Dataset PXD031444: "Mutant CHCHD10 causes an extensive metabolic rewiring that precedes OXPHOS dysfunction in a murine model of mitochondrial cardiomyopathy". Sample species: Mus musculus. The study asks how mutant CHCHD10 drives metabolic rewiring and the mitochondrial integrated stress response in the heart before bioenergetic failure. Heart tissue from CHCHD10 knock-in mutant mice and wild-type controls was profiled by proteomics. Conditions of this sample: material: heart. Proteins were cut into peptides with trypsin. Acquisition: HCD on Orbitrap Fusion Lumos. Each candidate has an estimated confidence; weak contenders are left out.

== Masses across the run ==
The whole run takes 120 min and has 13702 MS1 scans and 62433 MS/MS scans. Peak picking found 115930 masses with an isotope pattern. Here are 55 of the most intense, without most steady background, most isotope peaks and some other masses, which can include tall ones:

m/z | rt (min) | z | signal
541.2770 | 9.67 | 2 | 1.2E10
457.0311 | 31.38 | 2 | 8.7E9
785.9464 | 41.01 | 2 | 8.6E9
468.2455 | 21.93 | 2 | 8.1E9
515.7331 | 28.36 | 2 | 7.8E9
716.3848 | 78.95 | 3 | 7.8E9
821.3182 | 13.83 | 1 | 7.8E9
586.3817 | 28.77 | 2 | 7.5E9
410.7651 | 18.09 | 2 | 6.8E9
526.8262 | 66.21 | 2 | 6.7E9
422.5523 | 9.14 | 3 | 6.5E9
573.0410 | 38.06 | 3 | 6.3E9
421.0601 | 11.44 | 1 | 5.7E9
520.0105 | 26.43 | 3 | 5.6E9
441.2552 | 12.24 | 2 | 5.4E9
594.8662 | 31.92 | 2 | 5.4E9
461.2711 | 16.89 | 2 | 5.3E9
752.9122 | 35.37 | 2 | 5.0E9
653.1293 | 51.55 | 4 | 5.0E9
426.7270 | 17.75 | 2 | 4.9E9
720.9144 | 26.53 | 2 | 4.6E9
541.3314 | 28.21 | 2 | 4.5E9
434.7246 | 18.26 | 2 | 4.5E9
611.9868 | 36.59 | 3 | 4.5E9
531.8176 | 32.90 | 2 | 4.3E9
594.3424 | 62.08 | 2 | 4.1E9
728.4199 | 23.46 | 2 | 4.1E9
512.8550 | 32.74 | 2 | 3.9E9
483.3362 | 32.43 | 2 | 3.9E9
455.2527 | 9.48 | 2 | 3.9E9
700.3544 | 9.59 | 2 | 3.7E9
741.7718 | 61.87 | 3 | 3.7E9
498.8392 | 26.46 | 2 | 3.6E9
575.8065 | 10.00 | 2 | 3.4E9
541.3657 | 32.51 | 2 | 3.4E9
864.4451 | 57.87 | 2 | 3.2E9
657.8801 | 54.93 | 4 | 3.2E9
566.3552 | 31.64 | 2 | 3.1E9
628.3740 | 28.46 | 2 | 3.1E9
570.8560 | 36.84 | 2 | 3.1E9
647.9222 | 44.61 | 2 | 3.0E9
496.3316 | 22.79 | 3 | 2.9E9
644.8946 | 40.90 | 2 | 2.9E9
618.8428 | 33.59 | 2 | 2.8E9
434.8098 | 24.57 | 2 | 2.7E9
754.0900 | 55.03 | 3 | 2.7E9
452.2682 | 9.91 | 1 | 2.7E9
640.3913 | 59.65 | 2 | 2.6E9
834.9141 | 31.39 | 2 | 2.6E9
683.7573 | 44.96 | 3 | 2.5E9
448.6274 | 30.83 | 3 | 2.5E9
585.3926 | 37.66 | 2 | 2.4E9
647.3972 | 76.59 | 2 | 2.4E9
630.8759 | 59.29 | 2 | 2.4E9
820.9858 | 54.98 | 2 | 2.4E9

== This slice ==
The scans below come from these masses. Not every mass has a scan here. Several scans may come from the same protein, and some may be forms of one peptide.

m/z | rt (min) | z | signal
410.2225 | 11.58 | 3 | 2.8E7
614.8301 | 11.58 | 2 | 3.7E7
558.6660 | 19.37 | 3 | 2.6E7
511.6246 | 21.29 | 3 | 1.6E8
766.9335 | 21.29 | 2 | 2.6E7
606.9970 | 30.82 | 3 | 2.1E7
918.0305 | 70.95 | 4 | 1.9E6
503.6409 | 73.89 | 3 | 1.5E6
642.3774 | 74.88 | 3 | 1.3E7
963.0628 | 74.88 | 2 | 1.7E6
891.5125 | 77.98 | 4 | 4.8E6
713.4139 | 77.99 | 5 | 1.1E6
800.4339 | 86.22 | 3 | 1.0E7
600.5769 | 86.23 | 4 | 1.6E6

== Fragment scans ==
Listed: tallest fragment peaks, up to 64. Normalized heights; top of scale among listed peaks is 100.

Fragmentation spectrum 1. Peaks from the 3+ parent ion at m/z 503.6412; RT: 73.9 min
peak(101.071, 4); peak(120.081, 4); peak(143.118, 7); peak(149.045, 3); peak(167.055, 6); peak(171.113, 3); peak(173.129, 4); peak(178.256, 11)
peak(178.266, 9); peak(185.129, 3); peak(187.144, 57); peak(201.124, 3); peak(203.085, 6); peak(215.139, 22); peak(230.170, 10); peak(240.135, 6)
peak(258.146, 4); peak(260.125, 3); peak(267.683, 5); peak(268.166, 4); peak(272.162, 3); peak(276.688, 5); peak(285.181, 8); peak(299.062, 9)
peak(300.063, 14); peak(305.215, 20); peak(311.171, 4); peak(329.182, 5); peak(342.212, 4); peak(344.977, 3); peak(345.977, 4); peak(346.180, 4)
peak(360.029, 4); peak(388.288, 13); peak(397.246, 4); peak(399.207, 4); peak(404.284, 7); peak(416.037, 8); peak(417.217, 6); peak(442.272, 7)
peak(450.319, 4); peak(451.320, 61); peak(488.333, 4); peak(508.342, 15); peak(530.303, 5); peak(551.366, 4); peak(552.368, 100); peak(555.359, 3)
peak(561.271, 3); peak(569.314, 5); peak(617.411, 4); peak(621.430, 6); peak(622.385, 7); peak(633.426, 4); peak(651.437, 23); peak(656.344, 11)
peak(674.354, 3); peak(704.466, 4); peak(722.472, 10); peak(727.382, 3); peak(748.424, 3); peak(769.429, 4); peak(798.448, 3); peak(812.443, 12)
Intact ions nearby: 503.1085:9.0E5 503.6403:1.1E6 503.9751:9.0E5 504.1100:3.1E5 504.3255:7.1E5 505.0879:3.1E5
Shortlist: {"TLMALGSLAVTK[+304.2071]": 0.99}
Protein: Transgelin (Tagln, P37804)
Annotated peaks: int(LG-CO) 143.118; int(LG) 171.113; int(SL-CO) 173.129; int(AL) 185.129; a2 187.144; int(SL) 201.124; int(MA) 203.085; b2 215.139; int(LGS-H2O) 240.135; int(LGS) 258.146; y2-H2O 2+ 267.683; int(SLA) 272.162; y2 2+ 276.688; intact tag 305.215; int(ALGS) 329.182; b3 346.180; b4-H2O 399.207; b4 417.217; y1 451.320; b5 530.303; y2 552.368; b6-H2O 569.314; y3-H2O 633.426; y3 651.437; b7-H2O 656.344; b7 674.354; y4-H2O 704.466; y4 722.472; b8-H2O 769.429

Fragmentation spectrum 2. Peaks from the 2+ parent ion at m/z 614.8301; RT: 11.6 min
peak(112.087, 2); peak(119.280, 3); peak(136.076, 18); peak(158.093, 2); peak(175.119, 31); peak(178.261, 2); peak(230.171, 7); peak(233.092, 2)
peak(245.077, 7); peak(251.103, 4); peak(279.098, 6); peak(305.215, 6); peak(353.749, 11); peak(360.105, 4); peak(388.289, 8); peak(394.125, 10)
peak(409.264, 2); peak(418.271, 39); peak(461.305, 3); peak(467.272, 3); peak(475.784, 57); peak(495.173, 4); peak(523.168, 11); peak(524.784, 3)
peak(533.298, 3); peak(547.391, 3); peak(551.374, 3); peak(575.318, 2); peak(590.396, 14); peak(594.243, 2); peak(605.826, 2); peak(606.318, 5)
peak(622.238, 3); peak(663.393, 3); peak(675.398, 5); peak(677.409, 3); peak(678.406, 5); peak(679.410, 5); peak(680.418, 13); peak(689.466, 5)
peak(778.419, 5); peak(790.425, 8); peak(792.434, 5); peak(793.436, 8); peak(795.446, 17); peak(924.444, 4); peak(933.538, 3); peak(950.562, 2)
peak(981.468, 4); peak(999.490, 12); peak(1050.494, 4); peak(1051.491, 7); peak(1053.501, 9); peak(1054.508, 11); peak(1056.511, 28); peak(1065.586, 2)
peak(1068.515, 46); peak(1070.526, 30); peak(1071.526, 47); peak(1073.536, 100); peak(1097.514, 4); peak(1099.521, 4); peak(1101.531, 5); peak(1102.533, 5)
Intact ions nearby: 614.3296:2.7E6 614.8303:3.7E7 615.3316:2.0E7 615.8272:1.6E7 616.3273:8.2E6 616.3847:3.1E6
Shortlist: {"YDDEVK[+304.2071]R": 0.98}
Protein: NADH dehydrogenase [ubiquinone] iron-sulfur protein 3, mitochondrial (Ndufs3, Q9DCT2)
Annotated peaks: immonium R-NH3 112.087; immonium Y 136.076; y1-NH3 158.093; y1 175.119; a2 251.103; b2 279.098; intact tag 305.215; int(DDE) 360.105; b3 394.125; y4-H2O 2+ 409.264; y4 2+ 418.271; y5-NH3 2+ 467.272; y5 2+ 475.784; a4 495.173; b4 523.168; y6-NH3 2+ 524.784; y6 2+ 533.298; y2-NH3 590.396; a5 594.243; parent-H2O 2+ 605.826; parent-NH3 2+ 606.318; b5 622.238; y3-NH3 689.466; y5-NH3 933.538; y5 950.562; y6 1065.586

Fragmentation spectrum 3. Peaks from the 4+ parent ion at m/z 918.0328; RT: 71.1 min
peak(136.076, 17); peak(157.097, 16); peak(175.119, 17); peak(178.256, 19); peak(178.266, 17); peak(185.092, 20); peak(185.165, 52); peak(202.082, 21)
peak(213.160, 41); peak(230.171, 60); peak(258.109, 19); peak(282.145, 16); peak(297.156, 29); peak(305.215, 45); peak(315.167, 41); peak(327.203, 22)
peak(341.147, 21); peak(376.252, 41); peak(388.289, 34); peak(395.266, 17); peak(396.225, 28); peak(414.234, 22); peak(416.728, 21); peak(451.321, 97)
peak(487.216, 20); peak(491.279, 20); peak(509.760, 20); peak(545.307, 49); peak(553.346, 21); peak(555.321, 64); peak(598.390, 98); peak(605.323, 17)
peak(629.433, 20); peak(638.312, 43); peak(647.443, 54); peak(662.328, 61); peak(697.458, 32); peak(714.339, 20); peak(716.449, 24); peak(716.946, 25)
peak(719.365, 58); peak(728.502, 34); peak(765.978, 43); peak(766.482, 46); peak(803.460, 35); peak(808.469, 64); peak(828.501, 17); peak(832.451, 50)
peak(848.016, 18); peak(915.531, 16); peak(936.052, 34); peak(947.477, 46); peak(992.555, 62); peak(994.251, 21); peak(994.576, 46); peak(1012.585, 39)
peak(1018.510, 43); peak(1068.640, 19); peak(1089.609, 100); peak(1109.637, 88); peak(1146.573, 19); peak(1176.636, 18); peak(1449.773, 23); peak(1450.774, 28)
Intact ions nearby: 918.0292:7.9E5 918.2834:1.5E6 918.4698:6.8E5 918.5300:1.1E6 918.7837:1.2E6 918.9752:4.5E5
Shortlist: {"LVNSLYPEGSK[+304.2071]PVK[+304.2071]VPENPPSMVFK[+304.2071]": 0.90}
Protein: Transgelin (Tagln, P37804)
Annotated peaks: immonium Y 136.076; a2 185.165; b2 213.160; int(PPS) 282.145; int(NSL-H2O) 297.156; intact tag 305.215; int(NSL) 315.167; b3 327.203; int(PEN) 341.147; b4-H2O 396.225; b4 414.234; y1 451.321; y7 2+ 555.321; y2 598.390; int(K[+304.2071]PV) 629.433; y3 697.458; int(PVK[+304.2071]V) 728.502; int(PEGSK[+304.2071]) 803.460; y4 828.501; y5 915.531; y6-H2O 994.576; y6 1012.585; y7 1109.637; y10 1449.773; y10 isotope 1450.774

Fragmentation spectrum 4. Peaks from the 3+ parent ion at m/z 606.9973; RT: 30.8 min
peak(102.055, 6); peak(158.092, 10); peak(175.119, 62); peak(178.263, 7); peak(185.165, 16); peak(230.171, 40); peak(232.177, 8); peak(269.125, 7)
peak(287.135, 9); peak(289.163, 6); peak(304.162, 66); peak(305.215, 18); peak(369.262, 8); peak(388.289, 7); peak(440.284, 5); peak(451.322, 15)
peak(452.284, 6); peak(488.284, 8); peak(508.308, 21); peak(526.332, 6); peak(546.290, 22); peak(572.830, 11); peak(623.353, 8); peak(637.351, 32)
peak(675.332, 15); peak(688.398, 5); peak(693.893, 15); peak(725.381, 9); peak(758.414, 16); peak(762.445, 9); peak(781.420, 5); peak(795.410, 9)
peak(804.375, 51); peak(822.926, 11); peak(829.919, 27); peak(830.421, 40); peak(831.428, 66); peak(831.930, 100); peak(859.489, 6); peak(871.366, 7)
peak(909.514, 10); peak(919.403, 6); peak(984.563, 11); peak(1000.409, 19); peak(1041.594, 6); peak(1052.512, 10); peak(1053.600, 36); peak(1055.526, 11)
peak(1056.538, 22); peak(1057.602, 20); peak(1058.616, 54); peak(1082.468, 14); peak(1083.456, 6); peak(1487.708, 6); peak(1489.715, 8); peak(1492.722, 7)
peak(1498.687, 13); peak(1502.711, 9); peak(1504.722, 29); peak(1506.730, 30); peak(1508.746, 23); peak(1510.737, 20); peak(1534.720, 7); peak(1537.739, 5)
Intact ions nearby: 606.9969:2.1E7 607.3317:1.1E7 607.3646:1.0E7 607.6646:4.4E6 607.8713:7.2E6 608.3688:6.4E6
Shortlist: {"[+304.2071]-K[+304.2071]YDEELEER": 0.99}
Protein: Transgelin (Tagln, P37804)
Annotated peaks: immonium E 102.055; y1-NH3 158.092; y1 175.119; y2-NH3 287.135; y2 304.162; intact tag 305.215; b1 2+ 369.262; b3 2+ 508.308; y4 546.290; b4 2+ 572.830; b5 2+ 637.351; y5 675.332; b6 2+ 693.893; b7 2+ 758.414; y6 804.375; y7 919.403; y8 1082.468

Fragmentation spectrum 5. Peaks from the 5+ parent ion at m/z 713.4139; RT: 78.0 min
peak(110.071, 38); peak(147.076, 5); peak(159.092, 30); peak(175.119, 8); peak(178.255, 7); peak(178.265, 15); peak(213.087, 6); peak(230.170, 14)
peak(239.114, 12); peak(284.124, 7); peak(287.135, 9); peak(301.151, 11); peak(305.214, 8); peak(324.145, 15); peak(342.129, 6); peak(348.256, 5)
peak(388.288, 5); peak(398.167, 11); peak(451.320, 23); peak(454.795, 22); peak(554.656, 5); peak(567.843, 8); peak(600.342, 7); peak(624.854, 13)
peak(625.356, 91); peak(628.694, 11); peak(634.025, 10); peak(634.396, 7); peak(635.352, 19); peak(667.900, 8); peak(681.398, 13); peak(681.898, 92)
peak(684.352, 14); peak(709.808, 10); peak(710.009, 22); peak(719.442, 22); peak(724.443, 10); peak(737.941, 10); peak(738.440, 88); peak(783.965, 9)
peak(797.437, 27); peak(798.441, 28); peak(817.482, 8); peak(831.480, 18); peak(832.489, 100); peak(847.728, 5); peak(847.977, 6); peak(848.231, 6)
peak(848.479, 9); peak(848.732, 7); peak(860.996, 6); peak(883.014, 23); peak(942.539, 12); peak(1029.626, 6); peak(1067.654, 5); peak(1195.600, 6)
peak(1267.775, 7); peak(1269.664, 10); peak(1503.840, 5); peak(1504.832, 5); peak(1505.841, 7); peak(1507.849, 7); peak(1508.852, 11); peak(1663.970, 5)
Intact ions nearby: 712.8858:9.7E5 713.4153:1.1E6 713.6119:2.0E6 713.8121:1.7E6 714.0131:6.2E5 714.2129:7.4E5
Shortlist: {"[+304.2071]-GK[+304.2071]NPEDLIWHTPEGISIK[+304.2071]PLYSR": 0.99}
Protein: Methylmalonyl-CoA mutase, mitochondrial (Mmut, P16332)
Annotated peaks: immonium H 110.071; immonium W 159.092; y1 175.119; int(HT) 239.114; int(PEG) 284.124; intact tag 305.214; int(WH) 324.145; int(PED) 342.129; b3 2+ 454.795; b5 2+ 567.843; b10 3+ 600.342; b6 2+ 625.356; b11 3+ 634.025; y5 635.352; b7 2+ 681.898; parent-H2O 5+ 709.808; parent-NH3 5+ 710.009; y10 2+ 719.442; b8 2+ 738.440; y11 2+ 783.965; b9 2+ 831.480; y12 2+ 832.489; y13 2+ 883.014; y14-H2O 2+ 942.539; y6 1067.654; y8 1267.775; y12 1663.970

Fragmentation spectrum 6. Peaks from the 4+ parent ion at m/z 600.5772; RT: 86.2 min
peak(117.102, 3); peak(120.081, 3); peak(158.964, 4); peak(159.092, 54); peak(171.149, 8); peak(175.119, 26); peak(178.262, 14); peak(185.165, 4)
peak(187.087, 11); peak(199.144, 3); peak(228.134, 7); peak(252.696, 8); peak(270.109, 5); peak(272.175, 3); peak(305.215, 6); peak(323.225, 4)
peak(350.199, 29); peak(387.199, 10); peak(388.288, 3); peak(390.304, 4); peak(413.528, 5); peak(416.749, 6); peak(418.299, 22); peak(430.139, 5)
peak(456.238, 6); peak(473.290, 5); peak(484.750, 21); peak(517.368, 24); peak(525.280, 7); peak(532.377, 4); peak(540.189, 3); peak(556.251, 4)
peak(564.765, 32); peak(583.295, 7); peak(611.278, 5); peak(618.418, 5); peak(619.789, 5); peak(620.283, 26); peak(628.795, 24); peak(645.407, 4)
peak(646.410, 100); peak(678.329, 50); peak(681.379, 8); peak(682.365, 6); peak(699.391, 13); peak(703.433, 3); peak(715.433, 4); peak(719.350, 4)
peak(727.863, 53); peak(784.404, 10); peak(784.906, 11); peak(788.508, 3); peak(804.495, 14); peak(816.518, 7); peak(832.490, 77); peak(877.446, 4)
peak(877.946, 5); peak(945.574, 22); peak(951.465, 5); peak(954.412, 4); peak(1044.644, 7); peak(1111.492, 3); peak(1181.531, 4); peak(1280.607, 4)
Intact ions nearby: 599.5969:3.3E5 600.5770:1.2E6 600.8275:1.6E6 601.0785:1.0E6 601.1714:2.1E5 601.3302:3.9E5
Shortlist: {"[+304.2071]-LVEWIVVQC[+57.0215]GPDVGRPDR": 0.99}
Protein: Transgelin (Tagln, P37804)
Annotated peaks: immonium W 159.092; int(VV-CO) 171.149; y1 175.119; int(VV) 199.144; int(VQ) 228.134; int(GPD) 270.109; intact tag 305.215; y6 2+ 350.199; y3 387.199; a1 390.304; b1 418.299; int(C[+57.0215]GPD) 430.139; y8 2+ 456.238; y9 2+ 484.750; b2 517.368; int(PDVGR) 525.280; y10-NH3 2+ 556.251; y10 2+ 564.765; y5-NH3 583.295; a3 618.418; y11-H2O 2+ 619.789; y11-NH3 2+ 620.283; y11 2+ 628.795; b3 646.410; y12 2+ 678.329; y6-H2O 681.379; y6-NH3 682.365; y6 699.391; y13-NH3 2+ 719.350; y13 2+ 727.863; y14 2+ 784.404; y14 2+ isotope 784.906; a4 804.495; b4 832.490; y15 2+ 877.446; y15 2+ isotope 877.946; b5 945.574; y9-NH3 951.465; b6 1044.644; y10-NH3 1111.492

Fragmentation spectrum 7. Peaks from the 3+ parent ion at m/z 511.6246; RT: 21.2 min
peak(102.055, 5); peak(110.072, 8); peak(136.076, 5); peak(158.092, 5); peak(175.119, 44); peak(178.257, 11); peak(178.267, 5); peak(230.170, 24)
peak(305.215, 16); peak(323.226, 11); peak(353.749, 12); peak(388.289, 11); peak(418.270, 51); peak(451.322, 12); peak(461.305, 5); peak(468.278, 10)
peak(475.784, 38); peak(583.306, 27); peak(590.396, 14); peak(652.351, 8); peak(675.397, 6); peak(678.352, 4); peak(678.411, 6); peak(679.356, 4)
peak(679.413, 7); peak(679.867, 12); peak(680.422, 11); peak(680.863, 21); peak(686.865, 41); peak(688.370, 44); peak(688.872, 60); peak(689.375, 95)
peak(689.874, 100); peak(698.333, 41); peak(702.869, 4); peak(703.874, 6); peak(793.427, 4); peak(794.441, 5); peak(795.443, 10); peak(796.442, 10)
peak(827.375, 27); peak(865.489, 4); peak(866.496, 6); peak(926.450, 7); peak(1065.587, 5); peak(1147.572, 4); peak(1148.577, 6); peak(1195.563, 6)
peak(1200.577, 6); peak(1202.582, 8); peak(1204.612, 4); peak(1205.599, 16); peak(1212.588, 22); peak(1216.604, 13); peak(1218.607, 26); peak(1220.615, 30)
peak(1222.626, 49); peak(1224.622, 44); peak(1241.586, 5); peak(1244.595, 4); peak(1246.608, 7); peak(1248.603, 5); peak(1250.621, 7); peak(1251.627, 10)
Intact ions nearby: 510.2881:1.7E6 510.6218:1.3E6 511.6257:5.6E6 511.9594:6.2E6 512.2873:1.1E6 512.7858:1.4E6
Relative to scan 2, the neutral mass is about 304.21 Da heavier. The peaks in common include scan 2's y1, y4 2+, y5 2+ and y6. Shifted by that mass: that scan's b2 to 583.306, b3 to 698.333, b4 to 827.375, b5 to 926.450.
Shortlist: {"[+304.2071]-YDDEVK[+304.2071]R": 0.99}
Protein: NADH dehydrogenase [ubiquinone] iron-sulfur protein 3, mitochondrial (Ndufs3, Q9DCT2)
Annotated peaks: immonium E 102.055; immonium Y 136.076; y1-NH3 158.092; y1 175.119; intact tag 305.215; y3 2+ 353.749; y4 2+ 418.270; b1 468.278; y5 2+ 475.784; b2 583.306; y2-NH3 590.396; b3 698.333; b4 827.375; b5 926.450; y6 1065.587

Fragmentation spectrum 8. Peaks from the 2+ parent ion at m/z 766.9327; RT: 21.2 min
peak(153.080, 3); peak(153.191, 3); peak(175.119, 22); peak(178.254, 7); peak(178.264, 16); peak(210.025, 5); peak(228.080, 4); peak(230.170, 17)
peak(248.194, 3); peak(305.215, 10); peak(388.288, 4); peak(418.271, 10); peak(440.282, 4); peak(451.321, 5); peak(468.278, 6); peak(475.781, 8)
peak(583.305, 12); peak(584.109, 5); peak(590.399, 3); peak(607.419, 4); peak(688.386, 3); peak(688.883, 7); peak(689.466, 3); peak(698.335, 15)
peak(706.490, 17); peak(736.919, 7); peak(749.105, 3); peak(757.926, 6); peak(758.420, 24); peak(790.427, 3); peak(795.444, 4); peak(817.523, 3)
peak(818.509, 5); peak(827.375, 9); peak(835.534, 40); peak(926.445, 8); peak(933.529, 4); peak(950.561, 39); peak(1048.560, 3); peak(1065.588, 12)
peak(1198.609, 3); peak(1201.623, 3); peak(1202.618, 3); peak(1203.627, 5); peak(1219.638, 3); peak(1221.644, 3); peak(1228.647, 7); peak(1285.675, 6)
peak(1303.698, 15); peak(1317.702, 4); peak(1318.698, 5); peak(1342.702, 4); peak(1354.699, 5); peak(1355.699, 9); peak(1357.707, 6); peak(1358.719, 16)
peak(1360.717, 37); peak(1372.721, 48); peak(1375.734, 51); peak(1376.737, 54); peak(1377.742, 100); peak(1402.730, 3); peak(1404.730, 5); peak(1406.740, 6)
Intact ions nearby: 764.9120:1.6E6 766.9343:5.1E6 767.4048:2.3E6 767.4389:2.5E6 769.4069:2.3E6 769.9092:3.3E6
Same neutral mass as scan 7, in a different charge state and at about the same time. Recurring here: scan 7's b2, b3, b4, b5, y1, y4 2+, y5 2+ and y6.
Shortlist: {"[+304.2071]-YDDEVK[+304.2071]R": 0.99}
Protein: NADH dehydrogenase [ubiquinone] iron-sulfur protein 3, mitochondrial (Ndufs3, Q9DCT2)
Annotated peaks: y1 175.119; intact tag 305.215; y4 2+ 418.271; a1 440.282; b1 468.278; y5 2+ 475.781; b2 583.305; y2-NH3 590.399; y2 607.419; y3-NH3 689.466; b3 698.335; y3 706.490; parent-H2O 2+ 757.926; parent-NH3 2+ 758.420; y4-H2O 817.523; y4-NH3 818.509; b4 827.375; y4 835.534; b5 926.445; y5-NH3 933.529; y5 950.561; y6-NH3 1048.560; y6 1065.588

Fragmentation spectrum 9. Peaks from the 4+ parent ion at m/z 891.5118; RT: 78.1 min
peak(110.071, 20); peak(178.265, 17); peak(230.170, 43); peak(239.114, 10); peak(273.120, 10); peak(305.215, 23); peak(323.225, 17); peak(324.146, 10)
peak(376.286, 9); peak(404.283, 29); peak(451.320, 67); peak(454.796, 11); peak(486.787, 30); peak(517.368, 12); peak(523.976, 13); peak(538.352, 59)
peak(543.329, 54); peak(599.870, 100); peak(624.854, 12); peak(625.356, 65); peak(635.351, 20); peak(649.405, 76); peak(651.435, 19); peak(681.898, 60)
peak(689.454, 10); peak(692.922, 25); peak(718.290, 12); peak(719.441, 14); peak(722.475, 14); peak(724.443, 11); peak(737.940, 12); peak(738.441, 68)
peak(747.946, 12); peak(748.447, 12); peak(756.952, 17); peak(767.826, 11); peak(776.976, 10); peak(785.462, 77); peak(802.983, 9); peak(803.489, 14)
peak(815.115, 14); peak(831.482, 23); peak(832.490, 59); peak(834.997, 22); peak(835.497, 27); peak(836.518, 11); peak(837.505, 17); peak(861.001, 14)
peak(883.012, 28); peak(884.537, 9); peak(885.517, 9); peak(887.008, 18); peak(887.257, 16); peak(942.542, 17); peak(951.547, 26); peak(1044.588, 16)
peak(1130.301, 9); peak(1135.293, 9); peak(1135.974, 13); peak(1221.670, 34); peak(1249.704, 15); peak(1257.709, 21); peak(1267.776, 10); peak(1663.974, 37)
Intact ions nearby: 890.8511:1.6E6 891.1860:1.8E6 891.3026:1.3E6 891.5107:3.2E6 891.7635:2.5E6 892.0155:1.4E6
Same neutral mass as scan 5, in a different charge state and at about the same time. Shared peaks include scan 5's b8 2+, b9 2+, y5, y8, y10 2+, y12, y12 2+ and y13 2+.
Shortlist: {"[+304.2071]-GK[+304.2071]NPEDLIWHTPEGISIK[+304.2071]PLYSR": 0.99}
Protein: Methylmalonyl-CoA mutase, mitochondrial (Mmut, P16332)
Annotated peaks: immonium H 110.071; intact tag 305.215; b3 2+ 454.796; b6 2+ 625.356; y5 635.351; b7 2+ 681.898; y10 2+ 719.441; b8 2+ 738.441; b9 2+ 831.482; y12 2+ 832.490; y13 2+ 883.012; parent-H2O 4+ 887.008; parent-NH3 4+ 887.257; y14-H2O 2+ 942.542; y14 2+ 951.547; y15 2+ 1044.588; b22 3+ 1130.301; b6 1249.704; y8 1267.776; y12 1663.974

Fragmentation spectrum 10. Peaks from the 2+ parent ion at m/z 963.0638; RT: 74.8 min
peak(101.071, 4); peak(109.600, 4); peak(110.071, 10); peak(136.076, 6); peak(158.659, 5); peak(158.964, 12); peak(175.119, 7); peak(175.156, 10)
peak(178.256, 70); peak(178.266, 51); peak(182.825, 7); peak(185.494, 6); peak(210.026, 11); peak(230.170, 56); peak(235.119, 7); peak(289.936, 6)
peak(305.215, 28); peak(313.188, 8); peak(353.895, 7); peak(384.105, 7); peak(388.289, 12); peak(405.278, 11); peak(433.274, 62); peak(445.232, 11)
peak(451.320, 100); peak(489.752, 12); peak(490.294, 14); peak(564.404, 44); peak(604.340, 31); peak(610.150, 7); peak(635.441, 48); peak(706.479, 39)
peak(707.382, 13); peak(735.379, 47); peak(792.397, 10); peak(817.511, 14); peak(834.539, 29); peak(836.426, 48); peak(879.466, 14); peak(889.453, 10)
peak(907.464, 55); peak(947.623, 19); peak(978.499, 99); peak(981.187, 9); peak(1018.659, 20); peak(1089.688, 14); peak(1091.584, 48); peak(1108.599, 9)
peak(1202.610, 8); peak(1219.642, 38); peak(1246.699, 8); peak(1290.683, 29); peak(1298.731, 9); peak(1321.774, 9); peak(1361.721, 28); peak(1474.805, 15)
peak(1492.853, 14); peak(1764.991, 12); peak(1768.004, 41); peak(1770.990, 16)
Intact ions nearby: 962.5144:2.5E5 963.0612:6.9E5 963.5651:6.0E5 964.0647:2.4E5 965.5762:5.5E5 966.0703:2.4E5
Shortlist: {"[+304.2071]-QGNMTAALQAALK[+304.2071]": 0.99}
Protein: Actin-related protein 2/3 complex subunit 5 (Arpc5, Q9CPW4)
Annotated peaks: immonium Q 101.071; intact tag 305.215; int(ALQ) 313.188; a1 405.278; b1 433.274; y1 451.320; b2 490.294; y2 564.404; b3 604.340; y3 635.441; y4 706.479; a4 707.382; b4 735.379; y5-NH3 817.511; y5 834.539; b5 836.426; a6 879.466; b6-H2O 889.453; b6 907.464; y6 947.623; b7 978.499; y7 1018.659; y8 1089.688; b8 1091.584; b9-NH3 1202.610; b9 1219.642; b10 1290.683; y10 1321.774; b11 1361.721; b12 1474.805; y12 1492.853

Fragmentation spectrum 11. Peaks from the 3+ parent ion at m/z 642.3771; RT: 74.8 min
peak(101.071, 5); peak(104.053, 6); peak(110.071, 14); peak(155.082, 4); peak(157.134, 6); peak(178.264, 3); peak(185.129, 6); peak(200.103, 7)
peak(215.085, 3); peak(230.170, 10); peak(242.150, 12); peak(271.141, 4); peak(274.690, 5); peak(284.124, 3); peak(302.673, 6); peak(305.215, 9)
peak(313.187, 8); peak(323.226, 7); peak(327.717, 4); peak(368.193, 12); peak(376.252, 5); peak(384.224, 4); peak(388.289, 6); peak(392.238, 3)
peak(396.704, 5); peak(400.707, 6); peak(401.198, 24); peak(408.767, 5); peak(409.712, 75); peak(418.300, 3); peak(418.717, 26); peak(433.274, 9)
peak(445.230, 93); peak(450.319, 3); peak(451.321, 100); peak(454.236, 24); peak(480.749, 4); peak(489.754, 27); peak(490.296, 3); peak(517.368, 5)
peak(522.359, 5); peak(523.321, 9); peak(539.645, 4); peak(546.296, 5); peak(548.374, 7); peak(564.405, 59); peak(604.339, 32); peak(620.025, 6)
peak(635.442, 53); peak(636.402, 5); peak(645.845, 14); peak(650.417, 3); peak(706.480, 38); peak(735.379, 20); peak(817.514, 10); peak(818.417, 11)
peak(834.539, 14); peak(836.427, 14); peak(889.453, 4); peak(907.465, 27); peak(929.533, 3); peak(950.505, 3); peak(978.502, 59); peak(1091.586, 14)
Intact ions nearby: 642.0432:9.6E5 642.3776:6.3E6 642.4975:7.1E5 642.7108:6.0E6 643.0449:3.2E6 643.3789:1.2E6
The same neutral mass as scan 10, in a different charge state and at about the same time. Shared peaks include scan 10's b6, b7, b8, y1, y2, y3, y4 and y5.
Shortlist: {"[+304.2071]-QGNMTAALQAALK[+304.2071]": 0.99}
Protein: Actin-related protein 2/3 complex subunit 5 (Arpc5, Q9CPW4)
Annotated peaks: immonium Q 101.071; immonium M 104.053; int(AL-CO) 157.134; int(AL) 185.129; int(QA) 200.103; int(LQ) 242.150; int(QAA) 271.141; intact tag 305.215; int(ALQ) 313.187; int(AALQ) 384.224; b1 433.274; y1 451.321; b2 490.296; y2 564.405; b3 604.339; y3 635.442; y4 706.480; b4 735.379; y5-NH3 817.514; b5-H2O 818.417; y5 834.539; b5 836.427; b6-H2O 889.453; b6 907.465; a7 950.505; b7 978.502; b8 1091.586

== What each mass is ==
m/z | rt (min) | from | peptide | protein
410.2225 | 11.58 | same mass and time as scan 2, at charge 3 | YDDEVK[+304.2071]R | Ndufs3
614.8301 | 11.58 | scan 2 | YDDEVK[+304.2071]R | Ndufs3
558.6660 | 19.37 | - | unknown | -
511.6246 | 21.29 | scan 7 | [+304.2071]-YDDEVK[+304.2071]R | Ndufs3
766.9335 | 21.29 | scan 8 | [+304.2071]-YDDEVK[+304.2071]R | Ndufs3
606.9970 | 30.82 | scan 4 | [+304.2071]-K[+304.2071]YDEELEER | Tagln
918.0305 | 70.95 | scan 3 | LVNSLYPEGSK[+304.2071]PVK[+304.2071]VPENPPSMVFK[+304.2071] | Tagln
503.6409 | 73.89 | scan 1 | TLMALGSLAVTK[+304.2071] | Tagln
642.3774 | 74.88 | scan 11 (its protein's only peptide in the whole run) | [+304.2071]-QGNMTAALQAALK[+304.2071] | Arpc5 (rests on one peptide)
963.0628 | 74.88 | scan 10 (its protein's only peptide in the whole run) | [+304.2071]-QGNMTAALQAALK[+304.2071] | Arpc5 (rests on one peptide)
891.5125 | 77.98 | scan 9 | [+304.2071]-GK[+304.2071]NPEDLIWHTPEGISIK[+304.2071]PLYSR | Mmut
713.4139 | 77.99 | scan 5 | [+304.2071]-GK[+304.2071]NPEDLIWHTPEGISIK[+304.2071]PLYSR | Mmut
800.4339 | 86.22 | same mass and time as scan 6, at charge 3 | [+304.2071]-LVEWIVVQC[+57.0215]GPDVGRPDR | Tagln
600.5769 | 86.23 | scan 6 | [+304.2071]-LVEWIVVQC[+57.0215]GPDVGRPDR | Tagln

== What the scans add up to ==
- Scans 1, 3, 4 and 6: 4 peptides of Transgelin (Tagln, P37804). These scans cover residues 21-47, 65-89 and 129-140 of its 201 residues.